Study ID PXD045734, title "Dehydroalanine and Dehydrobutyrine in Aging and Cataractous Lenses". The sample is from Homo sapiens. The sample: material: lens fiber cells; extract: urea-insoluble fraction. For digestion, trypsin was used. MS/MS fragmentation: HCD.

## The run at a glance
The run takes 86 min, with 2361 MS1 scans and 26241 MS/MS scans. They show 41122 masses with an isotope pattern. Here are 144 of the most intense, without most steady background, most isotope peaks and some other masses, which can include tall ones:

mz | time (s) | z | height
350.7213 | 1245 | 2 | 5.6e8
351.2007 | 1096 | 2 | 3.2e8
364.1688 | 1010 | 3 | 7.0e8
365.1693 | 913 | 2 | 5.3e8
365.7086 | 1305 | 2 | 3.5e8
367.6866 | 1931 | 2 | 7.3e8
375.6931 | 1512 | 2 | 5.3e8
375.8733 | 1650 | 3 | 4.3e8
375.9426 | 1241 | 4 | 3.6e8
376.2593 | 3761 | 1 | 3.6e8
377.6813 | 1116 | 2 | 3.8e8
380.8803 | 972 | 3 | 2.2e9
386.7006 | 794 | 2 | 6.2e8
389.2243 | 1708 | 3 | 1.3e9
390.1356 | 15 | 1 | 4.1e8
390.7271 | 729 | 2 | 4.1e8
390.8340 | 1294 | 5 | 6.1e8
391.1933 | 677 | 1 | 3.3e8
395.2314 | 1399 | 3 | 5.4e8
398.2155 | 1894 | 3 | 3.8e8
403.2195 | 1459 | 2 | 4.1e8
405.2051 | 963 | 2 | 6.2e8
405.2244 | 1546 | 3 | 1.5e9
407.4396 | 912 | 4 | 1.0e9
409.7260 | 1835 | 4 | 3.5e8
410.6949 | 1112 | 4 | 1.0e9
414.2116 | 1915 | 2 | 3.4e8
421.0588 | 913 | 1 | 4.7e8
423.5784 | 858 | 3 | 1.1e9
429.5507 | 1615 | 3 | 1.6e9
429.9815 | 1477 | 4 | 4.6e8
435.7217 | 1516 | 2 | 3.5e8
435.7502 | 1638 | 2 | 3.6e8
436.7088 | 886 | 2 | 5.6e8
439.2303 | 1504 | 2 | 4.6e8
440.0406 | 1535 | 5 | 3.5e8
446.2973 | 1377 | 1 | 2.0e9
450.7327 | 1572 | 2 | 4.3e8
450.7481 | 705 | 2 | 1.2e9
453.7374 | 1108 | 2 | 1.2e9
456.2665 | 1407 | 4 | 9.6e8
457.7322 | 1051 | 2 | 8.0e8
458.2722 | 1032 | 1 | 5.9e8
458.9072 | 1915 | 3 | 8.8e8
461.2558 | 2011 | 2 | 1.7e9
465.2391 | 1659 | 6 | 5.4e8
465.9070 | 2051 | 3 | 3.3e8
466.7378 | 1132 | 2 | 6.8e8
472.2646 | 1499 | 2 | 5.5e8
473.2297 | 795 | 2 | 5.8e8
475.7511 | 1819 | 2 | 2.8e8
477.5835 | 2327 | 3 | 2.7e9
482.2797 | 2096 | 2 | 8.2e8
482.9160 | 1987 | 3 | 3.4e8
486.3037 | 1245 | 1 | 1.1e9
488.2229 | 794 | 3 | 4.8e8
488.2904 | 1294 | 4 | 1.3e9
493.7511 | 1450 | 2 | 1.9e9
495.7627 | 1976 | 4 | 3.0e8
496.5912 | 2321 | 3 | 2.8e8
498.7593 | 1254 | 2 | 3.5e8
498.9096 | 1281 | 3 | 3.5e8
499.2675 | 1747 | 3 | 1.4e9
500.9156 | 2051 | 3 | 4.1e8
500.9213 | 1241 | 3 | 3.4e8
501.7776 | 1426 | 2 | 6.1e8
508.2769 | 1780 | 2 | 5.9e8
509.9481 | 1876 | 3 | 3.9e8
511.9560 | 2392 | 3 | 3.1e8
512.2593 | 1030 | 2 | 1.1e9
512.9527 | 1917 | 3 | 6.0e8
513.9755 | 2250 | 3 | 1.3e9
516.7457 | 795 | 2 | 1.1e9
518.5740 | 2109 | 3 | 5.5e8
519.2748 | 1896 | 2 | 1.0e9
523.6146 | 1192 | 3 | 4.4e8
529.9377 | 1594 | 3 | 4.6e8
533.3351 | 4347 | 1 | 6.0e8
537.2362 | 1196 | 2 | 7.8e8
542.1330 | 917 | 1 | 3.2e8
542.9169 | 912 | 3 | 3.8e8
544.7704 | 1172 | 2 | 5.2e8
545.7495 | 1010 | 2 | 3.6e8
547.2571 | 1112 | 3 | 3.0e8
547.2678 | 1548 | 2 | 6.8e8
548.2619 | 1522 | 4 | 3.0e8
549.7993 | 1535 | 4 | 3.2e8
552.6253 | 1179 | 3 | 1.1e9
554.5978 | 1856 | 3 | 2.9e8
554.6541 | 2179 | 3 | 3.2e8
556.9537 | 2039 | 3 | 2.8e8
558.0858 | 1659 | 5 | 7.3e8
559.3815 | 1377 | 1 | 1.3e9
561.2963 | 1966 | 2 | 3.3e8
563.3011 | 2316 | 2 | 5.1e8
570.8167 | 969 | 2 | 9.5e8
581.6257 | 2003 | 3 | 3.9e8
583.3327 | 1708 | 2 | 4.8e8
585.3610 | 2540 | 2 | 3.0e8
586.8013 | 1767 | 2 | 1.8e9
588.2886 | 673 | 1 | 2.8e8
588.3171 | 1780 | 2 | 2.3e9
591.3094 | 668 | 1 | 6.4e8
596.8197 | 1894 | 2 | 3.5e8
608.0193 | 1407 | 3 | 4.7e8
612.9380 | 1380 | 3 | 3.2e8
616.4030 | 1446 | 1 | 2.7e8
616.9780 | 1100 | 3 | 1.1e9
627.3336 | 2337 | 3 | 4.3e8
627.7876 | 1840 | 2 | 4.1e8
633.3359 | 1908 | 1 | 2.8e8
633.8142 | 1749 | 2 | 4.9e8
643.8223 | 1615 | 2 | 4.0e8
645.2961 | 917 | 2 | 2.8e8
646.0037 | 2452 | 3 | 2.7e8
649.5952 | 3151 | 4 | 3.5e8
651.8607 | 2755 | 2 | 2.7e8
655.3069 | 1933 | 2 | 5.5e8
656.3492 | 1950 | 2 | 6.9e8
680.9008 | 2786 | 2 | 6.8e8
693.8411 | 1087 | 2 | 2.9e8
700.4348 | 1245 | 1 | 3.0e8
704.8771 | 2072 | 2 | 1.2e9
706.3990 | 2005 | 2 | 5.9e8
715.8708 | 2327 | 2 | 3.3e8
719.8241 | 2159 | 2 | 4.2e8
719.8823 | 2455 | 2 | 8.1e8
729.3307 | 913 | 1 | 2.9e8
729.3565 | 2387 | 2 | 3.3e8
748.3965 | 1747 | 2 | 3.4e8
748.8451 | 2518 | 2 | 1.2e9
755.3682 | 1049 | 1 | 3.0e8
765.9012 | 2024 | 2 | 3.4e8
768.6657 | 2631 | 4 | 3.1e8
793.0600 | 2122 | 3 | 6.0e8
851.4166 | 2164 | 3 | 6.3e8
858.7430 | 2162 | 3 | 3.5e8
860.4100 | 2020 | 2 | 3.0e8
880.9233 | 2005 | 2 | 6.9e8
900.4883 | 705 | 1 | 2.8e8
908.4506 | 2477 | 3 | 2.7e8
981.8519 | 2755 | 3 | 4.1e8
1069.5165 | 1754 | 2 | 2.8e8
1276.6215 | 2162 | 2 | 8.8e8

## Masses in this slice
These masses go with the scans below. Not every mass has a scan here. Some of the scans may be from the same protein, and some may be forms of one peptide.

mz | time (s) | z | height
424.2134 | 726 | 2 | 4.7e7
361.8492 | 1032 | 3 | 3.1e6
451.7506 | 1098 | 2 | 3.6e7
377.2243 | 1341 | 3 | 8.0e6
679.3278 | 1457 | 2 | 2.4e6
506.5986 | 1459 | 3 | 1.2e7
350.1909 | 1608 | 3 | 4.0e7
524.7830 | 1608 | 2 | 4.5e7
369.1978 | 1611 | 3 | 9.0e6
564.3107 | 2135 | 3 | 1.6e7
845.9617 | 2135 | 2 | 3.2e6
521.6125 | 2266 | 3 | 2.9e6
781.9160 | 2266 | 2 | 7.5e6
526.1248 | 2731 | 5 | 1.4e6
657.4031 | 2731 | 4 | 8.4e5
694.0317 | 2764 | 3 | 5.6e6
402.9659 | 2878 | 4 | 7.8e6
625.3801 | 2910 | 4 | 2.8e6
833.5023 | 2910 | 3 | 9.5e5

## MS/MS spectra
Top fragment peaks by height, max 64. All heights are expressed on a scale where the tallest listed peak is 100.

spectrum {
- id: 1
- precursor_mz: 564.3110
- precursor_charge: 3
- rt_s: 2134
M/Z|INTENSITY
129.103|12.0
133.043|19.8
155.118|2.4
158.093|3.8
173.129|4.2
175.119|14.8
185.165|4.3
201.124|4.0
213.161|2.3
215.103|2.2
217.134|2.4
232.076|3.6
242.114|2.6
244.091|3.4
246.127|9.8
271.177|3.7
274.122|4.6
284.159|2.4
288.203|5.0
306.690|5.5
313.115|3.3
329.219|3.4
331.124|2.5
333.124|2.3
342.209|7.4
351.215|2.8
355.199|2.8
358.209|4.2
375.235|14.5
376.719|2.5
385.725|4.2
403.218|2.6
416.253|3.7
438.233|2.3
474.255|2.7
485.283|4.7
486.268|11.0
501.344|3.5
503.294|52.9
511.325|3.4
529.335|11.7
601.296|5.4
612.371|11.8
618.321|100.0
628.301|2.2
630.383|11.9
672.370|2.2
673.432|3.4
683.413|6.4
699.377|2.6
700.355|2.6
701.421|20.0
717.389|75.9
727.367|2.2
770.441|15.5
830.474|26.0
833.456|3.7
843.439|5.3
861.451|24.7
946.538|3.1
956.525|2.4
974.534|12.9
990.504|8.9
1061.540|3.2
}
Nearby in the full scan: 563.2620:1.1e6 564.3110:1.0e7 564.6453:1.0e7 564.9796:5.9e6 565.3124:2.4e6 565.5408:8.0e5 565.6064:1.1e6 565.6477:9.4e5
Possible identities:
1. KVTSLTAC(cam)LVDQSLR | very high, 99%
Source protein: Thy-1 membrane glycoprotein (THY1, P04216)
Matched peaks:
- imm C(cam), 133.043
- y1-NH3, 158.093
- internal-VT-CO, 173.129
- y1, 175.119
- internal-LV-CO, 185.165
- internal-VT, 201.124
- internal-LV, 213.161
- internal-VD, 215.103
- internal-AC(cam), 232.076
- internal-DQ, 244.091
- internal-C(cam)L-CO, 246.127
- y2-NH3, 271.177
- internal-C(cam)L, 274.122
- y2, 288.203
- b6-H2O++, 306.690
- internal-DQS-H2O, 313.115
- b3, 329.219
- internal-DQS, 331.124
- internal-TAC(cam), 333.124
- b7-H2O++, 342.209
- b7++, 351.215
- y3-NH3, 358.209
- y3, 375.235
- internal-TSLT, 403.218
- b4, 416.253
- y4-H2O, 485.283
- y4-NH3, 486.268
- y4, 503.294
- b5-H2O, 511.325
- b5, 529.335
- y5-NH3, 601.296
- b6-H2O, 612.371
- y5, 618.321
- b6, 630.383
- b7-H2O, 683.413
- y6-H2O, 699.377
- b7, 701.421
- y6, 717.389
- y7, 830.474
- a8, 833.456
- b8-H2O, 843.439
- b8, 861.451
- a9, 946.538
- b9-H2O, 956.525
- b9, 974.534
- y8, 990.504
- y9, 1061.540

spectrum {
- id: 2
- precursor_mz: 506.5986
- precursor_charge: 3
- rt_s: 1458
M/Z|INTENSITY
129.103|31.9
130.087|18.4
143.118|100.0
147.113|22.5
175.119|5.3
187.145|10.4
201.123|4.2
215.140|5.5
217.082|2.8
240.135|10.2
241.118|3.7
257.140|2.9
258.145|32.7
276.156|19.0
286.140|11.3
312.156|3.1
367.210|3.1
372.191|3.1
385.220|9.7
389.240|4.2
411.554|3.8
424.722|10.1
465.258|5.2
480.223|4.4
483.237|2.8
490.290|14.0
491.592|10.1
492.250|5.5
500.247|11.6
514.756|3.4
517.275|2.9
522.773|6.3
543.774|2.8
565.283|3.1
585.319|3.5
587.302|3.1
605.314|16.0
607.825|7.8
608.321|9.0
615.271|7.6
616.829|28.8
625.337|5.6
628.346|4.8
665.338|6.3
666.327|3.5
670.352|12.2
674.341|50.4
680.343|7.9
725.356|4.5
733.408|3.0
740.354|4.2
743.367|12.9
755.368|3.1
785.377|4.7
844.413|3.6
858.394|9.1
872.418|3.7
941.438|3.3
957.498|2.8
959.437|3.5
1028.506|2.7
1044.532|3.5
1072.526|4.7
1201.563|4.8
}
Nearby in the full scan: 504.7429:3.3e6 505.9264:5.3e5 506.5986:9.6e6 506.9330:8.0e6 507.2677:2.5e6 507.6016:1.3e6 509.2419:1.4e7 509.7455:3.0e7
Possible identities:
1. (cam)-LDLRDDKDTIEK | high, 90%
Source protein: Ras-related C3 botulinum toxin substrate 1 (RAC1, P63000) (or a close relative)
Matched peaks:
- y1-H2O, 129.103
- y1-NH3, 130.087
- a1, 143.118
- y1, 147.113
- internal-TI-CO, 187.145
- internal-TI, 215.140
- internal-DT, 217.082
- a2, 258.145
- y2, 276.156
- b2, 286.140
- y6++, 367.210
- internal-DLR, 385.220
- y3, 389.240
- y10+++, 411.554
- y7++, 424.722
- y4, 490.290
- internal-DLRD, 500.247
- b8++, 514.756
- b9++, 565.283
- y5-H2O, 587.302
- y5, 605.314
- y10-H2O++, 607.825
- y10-NH3++, 608.321
- y10++, 616.829
- y11-H2O++, 665.338
- b5, 670.352
- y11++, 674.341
- y6, 733.408
- b6, 785.377
- b8, 1028.506

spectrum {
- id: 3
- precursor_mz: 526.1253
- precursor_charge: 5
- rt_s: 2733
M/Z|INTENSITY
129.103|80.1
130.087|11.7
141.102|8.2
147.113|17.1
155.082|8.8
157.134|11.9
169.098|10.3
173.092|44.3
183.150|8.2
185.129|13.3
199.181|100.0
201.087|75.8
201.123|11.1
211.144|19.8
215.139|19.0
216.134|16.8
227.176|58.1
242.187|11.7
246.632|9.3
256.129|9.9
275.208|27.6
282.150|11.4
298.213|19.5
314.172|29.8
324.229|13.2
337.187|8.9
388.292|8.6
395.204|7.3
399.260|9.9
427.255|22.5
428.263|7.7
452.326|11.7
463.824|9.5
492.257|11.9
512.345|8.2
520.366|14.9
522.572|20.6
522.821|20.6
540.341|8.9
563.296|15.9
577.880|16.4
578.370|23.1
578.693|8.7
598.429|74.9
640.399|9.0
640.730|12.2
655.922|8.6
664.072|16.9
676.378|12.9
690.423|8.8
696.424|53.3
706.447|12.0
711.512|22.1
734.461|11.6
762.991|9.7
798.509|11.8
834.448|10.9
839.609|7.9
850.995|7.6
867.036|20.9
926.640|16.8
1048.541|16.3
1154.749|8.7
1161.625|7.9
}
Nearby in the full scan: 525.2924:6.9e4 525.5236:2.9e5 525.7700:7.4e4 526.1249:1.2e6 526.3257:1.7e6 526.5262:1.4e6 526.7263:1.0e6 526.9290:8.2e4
Possible identities:
1. LLAELPASVHALTGVDLSKIPLIKK | very high, 99%
Source protein: Flotillin-2 (FLOT2, Q14254)
Matched peaks:
- y1-H2O, 129.103
- y1-NH3, 130.087
- internal-PA-CO, 141.102
- y1, 147.113
- internal-LA-CO, 157.134
- internal-PA, 169.098
- internal-AE-CO, 173.092
- internal-LP-CO, 183.150
- internal-LA, 185.129
- a2, 199.181
- internal-AE, 201.087
- internal-LS, 201.123
- internal-LP, 211.144
- internal-LT, 215.139
- internal-SK, 216.134
- b2, 227.176
- internal-KI, 242.187
- internal-PAS, 256.129
- y2, 275.208
- b3, 298.213
- internal-LAE, 314.172
- internal-IPL, 324.229
- y3, 388.292
- internal-ASVH, 395.204
- a4, 399.260
- b4, 427.255
- internal-KIPL, 452.326
- y8++, 463.824
- internal-PASVH, 492.257
- a5, 512.345
- y9++, 520.366
- b5, 540.341
- internal-PASVHA, 563.296
- y10++, 577.880
- y5, 598.429
- y18+++, 640.399
- y18+++ iso1, 640.730
- y12++, 655.922
- y19+++, 664.072
- b7-H2O, 690.423
- y20+++, 696.424
- y13++, 706.447
- y6, 711.512
- y14++, 762.991
- y15++, 798.509
- y7, 839.609
- y16++, 867.036
- y8, 926.640
- y10, 1154.749

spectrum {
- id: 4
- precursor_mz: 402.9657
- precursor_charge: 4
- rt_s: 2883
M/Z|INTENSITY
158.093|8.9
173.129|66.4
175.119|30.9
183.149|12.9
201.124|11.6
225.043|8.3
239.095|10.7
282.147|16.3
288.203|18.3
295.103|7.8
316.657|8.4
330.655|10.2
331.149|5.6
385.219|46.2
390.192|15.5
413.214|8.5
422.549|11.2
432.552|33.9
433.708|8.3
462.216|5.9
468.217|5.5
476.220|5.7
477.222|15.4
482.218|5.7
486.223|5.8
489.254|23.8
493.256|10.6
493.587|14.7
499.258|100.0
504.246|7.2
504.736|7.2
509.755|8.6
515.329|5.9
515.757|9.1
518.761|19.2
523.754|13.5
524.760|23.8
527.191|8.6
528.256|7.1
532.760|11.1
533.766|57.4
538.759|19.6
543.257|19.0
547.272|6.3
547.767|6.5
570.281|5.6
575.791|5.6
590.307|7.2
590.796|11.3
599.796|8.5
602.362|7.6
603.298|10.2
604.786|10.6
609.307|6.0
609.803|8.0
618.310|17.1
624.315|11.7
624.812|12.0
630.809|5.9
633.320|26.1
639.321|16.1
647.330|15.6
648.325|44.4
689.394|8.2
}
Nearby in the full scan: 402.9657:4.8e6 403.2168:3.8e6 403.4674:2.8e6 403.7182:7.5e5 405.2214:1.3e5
Possible identities: unknown

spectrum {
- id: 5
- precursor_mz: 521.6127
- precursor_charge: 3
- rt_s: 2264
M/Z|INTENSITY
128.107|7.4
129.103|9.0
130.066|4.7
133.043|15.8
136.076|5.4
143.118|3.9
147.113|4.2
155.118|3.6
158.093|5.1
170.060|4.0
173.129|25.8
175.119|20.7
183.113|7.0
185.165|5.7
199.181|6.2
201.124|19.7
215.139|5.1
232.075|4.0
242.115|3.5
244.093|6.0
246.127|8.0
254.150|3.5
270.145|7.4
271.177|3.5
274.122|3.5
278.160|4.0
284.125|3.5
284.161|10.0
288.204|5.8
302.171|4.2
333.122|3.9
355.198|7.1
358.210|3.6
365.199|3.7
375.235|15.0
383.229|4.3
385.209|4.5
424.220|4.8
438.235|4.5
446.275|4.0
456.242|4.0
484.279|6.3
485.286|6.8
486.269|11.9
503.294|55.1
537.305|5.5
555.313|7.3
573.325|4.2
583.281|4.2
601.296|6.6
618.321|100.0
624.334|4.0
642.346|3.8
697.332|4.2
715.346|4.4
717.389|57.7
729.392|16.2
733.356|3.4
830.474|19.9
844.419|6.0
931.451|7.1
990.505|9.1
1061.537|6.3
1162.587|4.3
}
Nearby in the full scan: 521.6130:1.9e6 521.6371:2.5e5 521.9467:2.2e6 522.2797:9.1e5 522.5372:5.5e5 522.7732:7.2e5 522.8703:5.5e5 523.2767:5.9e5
Compared with scan 1, this peptide measures about 128.09 Da lighter. Shared peaks include that scan's y2, y3, y4, y5, y6, y7, y8 and y9. Shifted by that mass: that scan's b3 to 201.124 (b2 here), b7 to 573.325 (b6 here), b8 to 733.356 (b7 here).
Possible identities:
1. VTSLTAC(cam)LVDQSLR | very high, 99%
Source protein: Thy-1 membrane glycoprotein (THY1, P04216)
Matched peaks:
- imm C(cam), 133.043
- y1-NH3, 158.093
- a2, 173.129
- y1, 175.119
- b2-H2O, 183.113
- b2, 201.124
- internal-LT, 215.139
- internal-AC(cam), 232.075
- internal-DQ, 244.093
- internal-C(cam)L-CO, 246.127
- b3-H2O, 270.145
- y2-NH3, 271.177
- internal-C(cam)L, 274.122
- internal-TSL-H2O, 284.161
- y2, 288.204
- internal-TSL, 302.171
- internal-TAC(cam), 333.122
- y3-NH3, 358.210
- y3, 375.235
- b4-H2O, 383.229
- b5-H2O, 484.279
- y4-H2O, 485.286
- y4-NH3, 486.269
- y4, 503.294
- b6-H2O, 555.313
- b6, 573.325
- y5-NH3, 601.296
- y5, 618.321
- b7-H2O, 715.346
- y6, 717.389
- b7, 733.356
- y7, 830.474
- y8, 990.505
- y9, 1061.537
- y10, 1162.587

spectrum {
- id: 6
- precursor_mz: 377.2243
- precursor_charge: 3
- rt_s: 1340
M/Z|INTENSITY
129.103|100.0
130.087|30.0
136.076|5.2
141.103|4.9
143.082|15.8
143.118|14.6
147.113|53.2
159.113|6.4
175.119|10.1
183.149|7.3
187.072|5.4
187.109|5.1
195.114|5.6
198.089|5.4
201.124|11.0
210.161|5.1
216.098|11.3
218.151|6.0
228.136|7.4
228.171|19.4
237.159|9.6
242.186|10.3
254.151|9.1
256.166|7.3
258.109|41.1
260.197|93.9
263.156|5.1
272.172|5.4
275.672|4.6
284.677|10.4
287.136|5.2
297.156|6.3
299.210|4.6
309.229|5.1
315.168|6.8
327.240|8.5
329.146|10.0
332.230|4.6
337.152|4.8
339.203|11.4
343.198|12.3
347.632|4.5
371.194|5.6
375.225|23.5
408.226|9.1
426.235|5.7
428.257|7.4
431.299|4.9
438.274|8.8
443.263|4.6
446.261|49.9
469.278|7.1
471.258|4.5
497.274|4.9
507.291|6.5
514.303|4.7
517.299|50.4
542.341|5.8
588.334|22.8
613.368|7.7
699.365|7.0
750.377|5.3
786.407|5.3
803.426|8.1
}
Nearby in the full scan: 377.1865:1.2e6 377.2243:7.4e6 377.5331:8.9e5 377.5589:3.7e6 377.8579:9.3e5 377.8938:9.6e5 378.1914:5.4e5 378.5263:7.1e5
Possible identities:
1. VKVSQAAADLK | very high, 99%
Source protein: Guanine nucleotide-binding protein G(I)/G(S)/G(O) subunit gamma-5 (GNG5, P63218) (or a close relative)
Matched peaks:
- y1-H2O, 129.103
- y1-NH3, 130.087
- internal-AA, 143.082
- y1, 147.113
- internal-VS-CO, 159.113
- internal-AD, 187.072
- internal-VS, 187.109
- internal-SQ-H2O, 198.089
- b2-H2O, 210.161
- internal-SQ, 216.098
- b2, 228.171
- y2-H2O, 242.186
- internal-AAD, 258.109
- y2, 260.197
- b5-NH3++, 263.156
- internal-SQA, 287.136
- internal-VSQ-H2O, 297.156
- b3-H2O, 309.229
- internal-VSQ, 315.168
- b3, 327.240
- internal-AAAD, 329.146
- internal-AADL, 371.194
- y3, 375.225
- internal-KVSQ, 443.263
- y4, 446.261
- y5, 517.299
- y6, 588.334
- b6, 613.368
- y7-NH3, 699.365
- y8-NH3, 786.407
- y8, 803.426

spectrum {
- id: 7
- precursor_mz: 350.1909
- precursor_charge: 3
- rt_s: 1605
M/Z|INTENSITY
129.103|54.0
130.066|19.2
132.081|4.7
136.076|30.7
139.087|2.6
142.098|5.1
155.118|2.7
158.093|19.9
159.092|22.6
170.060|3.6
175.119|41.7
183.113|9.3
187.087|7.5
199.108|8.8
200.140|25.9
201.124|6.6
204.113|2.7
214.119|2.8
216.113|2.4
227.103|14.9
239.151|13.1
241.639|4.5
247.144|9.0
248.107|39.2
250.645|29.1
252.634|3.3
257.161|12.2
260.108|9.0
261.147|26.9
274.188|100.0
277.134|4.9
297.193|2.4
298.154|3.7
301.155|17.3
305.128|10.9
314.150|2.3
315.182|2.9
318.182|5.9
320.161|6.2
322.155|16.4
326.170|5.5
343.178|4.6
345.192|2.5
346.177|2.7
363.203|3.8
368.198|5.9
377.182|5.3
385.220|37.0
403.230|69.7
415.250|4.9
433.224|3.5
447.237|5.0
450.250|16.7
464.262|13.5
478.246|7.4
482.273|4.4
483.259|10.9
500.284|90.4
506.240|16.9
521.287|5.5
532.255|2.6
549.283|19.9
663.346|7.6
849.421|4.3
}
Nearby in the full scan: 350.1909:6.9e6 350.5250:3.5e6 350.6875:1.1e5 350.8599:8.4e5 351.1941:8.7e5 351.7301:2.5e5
Possible identities:
1. AKWYPEVR | very high, 98%
Source protein: Ras-related C3 botulinum toxin substrate 1 (RAC1, P63000) (or a close relative)
Matched peaks:
- imm Y, 136.076
- y1-NH3, 158.093
- imm W, 159.092
- y1, 175.119
- b2-NH3, 183.113
- internal-PE-CO, 199.108
- b2, 200.140
- internal-PE, 227.103
- y4-H2O++, 241.639
- y4++, 250.645
- y2-NH3, 257.161
- y2, 274.188
- internal-KW, 315.182
- internal-PEV, 326.170
- y3-H2O, 385.220
- y3, 403.230
- internal-KWY, 478.246
- y4-H2O, 482.273
- y4-NH3, 483.259
- y4, 500.284
- a4, 521.287
- b4-NH3, 532.255
- b4, 549.283
- y5, 663.346
- y6, 849.421

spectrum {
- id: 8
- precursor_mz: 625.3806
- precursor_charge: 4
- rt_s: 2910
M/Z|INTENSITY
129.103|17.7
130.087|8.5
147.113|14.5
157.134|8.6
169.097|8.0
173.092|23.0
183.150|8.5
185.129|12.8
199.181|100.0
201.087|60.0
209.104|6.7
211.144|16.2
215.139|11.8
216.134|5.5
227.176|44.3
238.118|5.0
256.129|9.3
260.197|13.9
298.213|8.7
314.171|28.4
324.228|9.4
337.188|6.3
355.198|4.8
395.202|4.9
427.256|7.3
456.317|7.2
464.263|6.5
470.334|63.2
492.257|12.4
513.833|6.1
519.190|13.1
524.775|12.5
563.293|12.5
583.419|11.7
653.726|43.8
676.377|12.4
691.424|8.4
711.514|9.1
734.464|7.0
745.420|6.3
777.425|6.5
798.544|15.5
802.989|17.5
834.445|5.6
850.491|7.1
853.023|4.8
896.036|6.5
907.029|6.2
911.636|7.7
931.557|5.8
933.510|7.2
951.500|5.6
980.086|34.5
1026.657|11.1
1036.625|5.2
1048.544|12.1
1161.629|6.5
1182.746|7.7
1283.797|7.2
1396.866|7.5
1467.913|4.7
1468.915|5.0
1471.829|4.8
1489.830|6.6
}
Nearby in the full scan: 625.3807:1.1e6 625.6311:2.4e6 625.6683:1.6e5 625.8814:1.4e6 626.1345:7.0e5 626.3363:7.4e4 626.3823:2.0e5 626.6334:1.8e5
Against scan 3, the neutral mass is about 128.10 Da lighter. Shared peaks include scan 3's b2, b3, b4 and y1. Shifted by that mass: that scan's y3 to 260.197 (y2 here), y5 to 470.334 (y4 here), y6 to 583.419 (y5 here), y7 to 711.514 (y6 here), y8 to 798.544 (y7 here).
Possible identities:
1. LLAELPASVHALTGVDLSKIPLIK | very high, 99%
Source protein: Flotillin-2 (FLOT2, Q14254)
Matched peaks:
- y1-H2O, 129.103
- y1-NH3, 130.087
- y1, 147.113
- internal-LA-CO, 157.134
- internal-PA, 169.097
- internal-AE-CO, 173.092
- internal-LP-CO, 183.150
- internal-LA, 185.129
- a2, 199.181
- internal-AE, 201.087
- internal-HA, 209.104
- internal-LP, 211.144
- internal-LT, 215.139
- internal-SK, 216.134
- b2, 227.176
- internal-PAS-H2O, 238.118
- internal-PAS, 256.129
- y2, 260.197
- b3, 298.213
- internal-LAE, 314.171
- internal-IPL, 324.228
- internal-PASV, 355.198
- internal-ASVH, 395.202
- b4, 427.256
- y8++, 456.317
- y4, 470.334
- internal-PASVH, 492.257
- y9++, 513.833
- internal-PASVHA, 563.293
- y5, 583.419
- y19+++, 653.726
- y20+++, 691.424
- y6, 711.514
- y14++, 734.464
- y7, 798.544
- y15++, 802.989
- y17++, 896.036
- y8, 911.636
- y18++, 931.557
- y19++, 980.086
- y9, 1026.657
- y20++, 1036.625
- y11, 1182.746
- y12, 1283.797
- y13, 1396.866
- y14, 1467.913
- y14 iso1, 1468.915

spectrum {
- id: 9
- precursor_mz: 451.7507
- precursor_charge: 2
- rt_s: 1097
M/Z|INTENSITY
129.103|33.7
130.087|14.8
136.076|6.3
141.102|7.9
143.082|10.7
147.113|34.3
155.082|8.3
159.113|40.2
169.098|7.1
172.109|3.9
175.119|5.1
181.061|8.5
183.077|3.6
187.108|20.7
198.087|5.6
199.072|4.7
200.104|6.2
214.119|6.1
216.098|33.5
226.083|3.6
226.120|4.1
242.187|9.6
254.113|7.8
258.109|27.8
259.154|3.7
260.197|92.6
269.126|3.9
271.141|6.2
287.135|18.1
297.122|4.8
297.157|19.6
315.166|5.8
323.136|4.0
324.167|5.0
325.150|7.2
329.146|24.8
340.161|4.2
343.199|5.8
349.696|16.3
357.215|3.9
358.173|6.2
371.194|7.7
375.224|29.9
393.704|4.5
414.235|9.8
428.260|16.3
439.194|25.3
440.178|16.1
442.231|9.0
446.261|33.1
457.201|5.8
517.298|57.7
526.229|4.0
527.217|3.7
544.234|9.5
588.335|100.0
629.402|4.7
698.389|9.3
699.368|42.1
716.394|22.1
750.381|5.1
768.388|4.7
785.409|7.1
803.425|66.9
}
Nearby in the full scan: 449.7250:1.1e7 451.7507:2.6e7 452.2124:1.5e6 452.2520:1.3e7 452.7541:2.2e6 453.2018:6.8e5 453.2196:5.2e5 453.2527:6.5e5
Compared with scan 6, this peptide measures about 227.16 Da lighter. Shared peaks include scan 6's y1, y2, y3, y4, y5, y6 and y8.
Possible identities:
1. VSQAAADLK | very high, 99%
Source protein: Guanine nucleotide-binding protein G(I)/G(S)/G(O) subunit gamma-5 (GNG5, P63218) (or a close relative)
Matched peaks:
- y1-H2O, 129.103
- y1-NH3, 130.087
- internal-AA, 143.082
- y1, 147.113
- a2, 159.113
- b2-H2O, 169.098
- internal-QA-CO, 172.109
- b2, 187.108
- internal-SQ-H2O, 198.087
- internal-QA, 200.104
- internal-AAA, 214.119
- internal-SQ, 216.098
- y2-H2O, 242.187
- internal-AAD, 258.109
- y5++, 259.154
- y2, 260.197
- internal-SQA-H2O, 269.126
- internal-QAA, 271.141
- internal-SQA, 287.135
- b3-H2O, 297.157
- b3, 315.166
- internal-AAAD, 329.146
- y7-H2O++, 349.696
- y3-H2O, 357.215
- internal-SQAA, 358.173
- internal-AADL, 371.194
- y3, 375.224
- y8-NH3++, 393.704
- y4, 446.261
- y5, 517.298
- y6, 588.335
- y7-H2O, 698.389
- y7-NH3, 699.368
- y7, 716.394
- y8-H2O, 785.409
- y8, 803.425

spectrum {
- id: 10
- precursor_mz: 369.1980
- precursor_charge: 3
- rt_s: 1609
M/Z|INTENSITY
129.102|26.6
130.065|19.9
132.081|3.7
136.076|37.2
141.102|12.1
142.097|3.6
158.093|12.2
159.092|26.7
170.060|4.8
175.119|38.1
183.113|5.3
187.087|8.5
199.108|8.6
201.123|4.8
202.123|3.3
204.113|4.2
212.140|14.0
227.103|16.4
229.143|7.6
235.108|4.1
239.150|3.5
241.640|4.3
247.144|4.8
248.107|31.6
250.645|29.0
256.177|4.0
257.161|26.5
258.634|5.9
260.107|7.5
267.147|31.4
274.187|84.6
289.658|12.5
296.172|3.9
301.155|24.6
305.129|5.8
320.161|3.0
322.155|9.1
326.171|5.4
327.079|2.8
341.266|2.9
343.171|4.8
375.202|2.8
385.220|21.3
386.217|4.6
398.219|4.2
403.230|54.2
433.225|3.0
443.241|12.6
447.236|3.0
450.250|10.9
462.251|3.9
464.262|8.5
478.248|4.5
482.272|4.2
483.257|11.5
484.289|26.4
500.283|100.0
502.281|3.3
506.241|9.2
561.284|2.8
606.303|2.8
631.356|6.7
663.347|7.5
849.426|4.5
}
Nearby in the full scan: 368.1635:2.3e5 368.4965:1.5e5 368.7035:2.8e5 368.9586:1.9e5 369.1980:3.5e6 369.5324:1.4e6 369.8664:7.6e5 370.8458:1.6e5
Compared with scan 7, the neutral mass is about 57.02 Da heavier. Shared peaks include that scan's y1, y2, y3, y4, y4++, y5 and y6. Shifted by that mass: that scan's b2 to 257.161, b4 to 606.303.
Possible identities:
1. (cam)-AKWYPEVR | moderate, 75%
2. something unlisted | very low, 25%
Source protein: Ras-related C3 botulinum toxin substrate 1 (RAC1, P63000) (or a close relative), if the peptide is right
Matched peaks:
- imm Y, 136.076
- y1-NH3, 158.093
- imm W, 159.092
- y1, 175.119
- internal-PE-CO, 199.108
- internal-PE, 227.103
- b2-H2O, 239.150
- y4-H2O++, 241.640
- y4++, 250.645
- y2-H2O, 256.177
- b2, 257.161
- y2, 274.187
- internal-PEV, 326.171
- y3-H2O, 385.220
- y3, 403.230
- b3, 443.241
- internal-KWY, 478.248
- y4-H2O, 482.272
- y4-NH3, 483.257
- y4, 500.283
- b4, 606.303
- y5, 663.347
- y6, 849.426

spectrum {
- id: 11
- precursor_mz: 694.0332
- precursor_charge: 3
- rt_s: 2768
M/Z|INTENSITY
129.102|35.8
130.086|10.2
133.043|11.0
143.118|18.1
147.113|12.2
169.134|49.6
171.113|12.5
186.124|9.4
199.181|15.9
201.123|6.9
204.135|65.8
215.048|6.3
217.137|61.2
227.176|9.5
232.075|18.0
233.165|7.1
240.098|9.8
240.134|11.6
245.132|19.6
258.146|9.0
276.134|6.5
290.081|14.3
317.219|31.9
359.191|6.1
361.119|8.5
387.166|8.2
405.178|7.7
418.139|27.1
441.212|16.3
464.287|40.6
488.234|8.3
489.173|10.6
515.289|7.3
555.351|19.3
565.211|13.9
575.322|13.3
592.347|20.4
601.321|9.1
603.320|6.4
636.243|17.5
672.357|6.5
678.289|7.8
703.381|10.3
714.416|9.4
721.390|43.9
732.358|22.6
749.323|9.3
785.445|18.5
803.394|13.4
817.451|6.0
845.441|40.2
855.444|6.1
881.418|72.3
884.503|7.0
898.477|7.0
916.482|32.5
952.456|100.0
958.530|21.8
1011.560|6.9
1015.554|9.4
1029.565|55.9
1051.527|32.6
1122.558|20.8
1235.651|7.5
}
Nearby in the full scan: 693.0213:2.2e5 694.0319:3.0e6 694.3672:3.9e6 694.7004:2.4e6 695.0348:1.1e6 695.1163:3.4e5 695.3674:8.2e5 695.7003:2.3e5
Possible identities:
1. IMTEKELLAVAC(cam)EQFLGK | very high, 99%
Source protein: Flotillin-2 (FLOT2, Q14254)
Matched peaks:
- y1-H2O, 129.102
- y1-NH3, 130.086
- imm C(cam), 133.043
- internal-AV-CO, 143.118
- y1, 147.113
- internal-AV, 171.113
- y2-H2O, 186.124
- internal-LL-CO, 199.181
- y2, 204.135
- a2, 217.137
- internal-LL, 227.176
- internal-AC(cam), 232.075
- internal-EK-H2O, 240.134
- b2, 245.132
- internal-EK, 258.146
- internal-QF, 276.134
- internal-C(cam)E, 290.081
- y3, 317.219
- internal-TEK, 359.191
- internal-AC(cam)E, 361.119
- internal-EQF-H2O, 387.166
- internal-EQF, 405.178
- internal-C(cam)EQ, 418.139
- y7++, 441.212
- y4, 464.287
- internal-TEKE, 488.234
- internal-AC(cam)EQ, 489.173
- b9++, 515.289
- internal-C(cam)EQF, 565.211
- y5-NH3, 575.322
- y5, 592.347
- b5, 603.320
- y6-H2O, 703.381
- y6, 721.390
- b6, 732.358
- a7, 817.451
- b7, 845.441
- y7, 881.418
- y8, 952.456
- b8, 958.530
- b9-H2O, 1011.560
- b9, 1029.565
- y9, 1051.527
- y10, 1122.558
- y11, 1235.651

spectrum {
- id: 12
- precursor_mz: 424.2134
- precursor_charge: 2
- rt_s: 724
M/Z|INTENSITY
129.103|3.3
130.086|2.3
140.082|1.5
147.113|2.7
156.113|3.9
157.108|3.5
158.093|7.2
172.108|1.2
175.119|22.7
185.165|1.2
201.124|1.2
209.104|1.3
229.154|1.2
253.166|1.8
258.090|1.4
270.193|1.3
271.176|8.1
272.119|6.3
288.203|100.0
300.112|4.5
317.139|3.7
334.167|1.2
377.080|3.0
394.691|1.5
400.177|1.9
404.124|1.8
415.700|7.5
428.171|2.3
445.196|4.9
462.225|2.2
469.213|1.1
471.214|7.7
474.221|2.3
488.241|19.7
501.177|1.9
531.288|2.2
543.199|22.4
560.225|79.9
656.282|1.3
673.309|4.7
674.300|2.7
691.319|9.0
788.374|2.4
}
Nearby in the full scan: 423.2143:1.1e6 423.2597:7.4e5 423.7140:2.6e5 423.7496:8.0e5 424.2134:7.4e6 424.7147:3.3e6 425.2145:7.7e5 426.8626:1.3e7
Possible identities:
1. RAC(cam)GDLR | moderate, 65%
2. RC(cam)AGDLR | very low, 35%
The peaks leave doubt about the order of one residue pair.
Source protein: E3 ubiquitin-protein ligase TRIM56 (TRIM56, Q9BRZ2), if the peptide is right
Matched peaks (top candidate):
- y1-H2O, 157.108
- y1-NH3, 158.093
- y1, 175.119
- y2-H2O, 270.193
- y2-NH3, 271.176
- y2, 288.203
- internal-AC(cam)GD, 404.124
- parent-NH3++, 415.700
- b4-NH3, 428.171
- b4, 445.196
- b5-NH3, 543.199
- b5, 560.225
- b6-NH3, 656.282
- b6, 673.309
- y6, 691.319

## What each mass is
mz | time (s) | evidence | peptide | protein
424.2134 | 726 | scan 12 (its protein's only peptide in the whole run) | RAC(cam)GDLR (uncertain) | TRIM56, if the peptide is right (rests on one peptide)
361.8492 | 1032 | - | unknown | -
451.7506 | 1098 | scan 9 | VSQAAADLK | GNG5 (or a close relative)
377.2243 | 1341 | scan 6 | VKVSQAAADLK | GNG5 (or a close relative)
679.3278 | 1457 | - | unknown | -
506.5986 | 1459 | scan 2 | (cam)-LDLRDDKDTIEK | RAC1 (or a close relative)
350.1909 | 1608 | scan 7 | AKWYPEVR | RAC1 (or a close relative)
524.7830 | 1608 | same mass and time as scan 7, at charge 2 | AKWYPEVR | RAC1 (or a close relative)
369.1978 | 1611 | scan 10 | (cam)-AKWYPEVR (uncertain) | RAC1 (or a close relative), if the peptide is right
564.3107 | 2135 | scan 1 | KVTSLTAC(cam)LVDQSLR | THY1
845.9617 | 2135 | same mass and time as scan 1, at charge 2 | KVTSLTAC(cam)LVDQSLR | THY1
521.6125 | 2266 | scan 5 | VTSLTAC(cam)LVDQSLR | THY1
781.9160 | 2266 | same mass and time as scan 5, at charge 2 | VTSLTAC(cam)LVDQSLR | THY1
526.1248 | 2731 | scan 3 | LLAELPASVHALTGVDLSKIPLIKK | FLOT2
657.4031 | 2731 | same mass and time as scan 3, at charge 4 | LLAELPASVHALTGVDLSKIPLIKK | FLOT2
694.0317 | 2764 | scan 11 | IMTEKELLAVAC(cam)EQFLGK | FLOT2
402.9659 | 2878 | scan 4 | unknown | -
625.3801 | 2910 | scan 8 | LLAELPASVHALTGVDLSKIPLIK | FLOT2
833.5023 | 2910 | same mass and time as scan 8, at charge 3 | LLAELPASVHALTGVDLSKIPLIK | FLOT2

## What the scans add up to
- Scans 1 and 5: 2 peptides of Thy-1 membrane glycoprotein (THY1, P04216). These scans cover residues 21-35 of its 161 residues.
- Scans 2 and 7: 2 peptides of Ras-related C3 botulinum toxin substrate 1 (RAC1, P63000). These scans cover residues 95-102 and 117-128 of its 192 residues. Each could also come from a close relative. Scan 10 may belong here too.
- Scans 3, 8 and 11: 3 peptides of Flotillin-2 (FLOT2, Q14254). These scans cover residues 77-94 and 398-422 of its 428 residues.
- Scans 6 and 9: 2 peptides of Guanine nucleotide-binding protein G(I)/G(S)/G(O) subunit gamma-5 (GNG5, P63218). These scans cover residues 26-36 of its 68 residues. Each could also come from a close relative.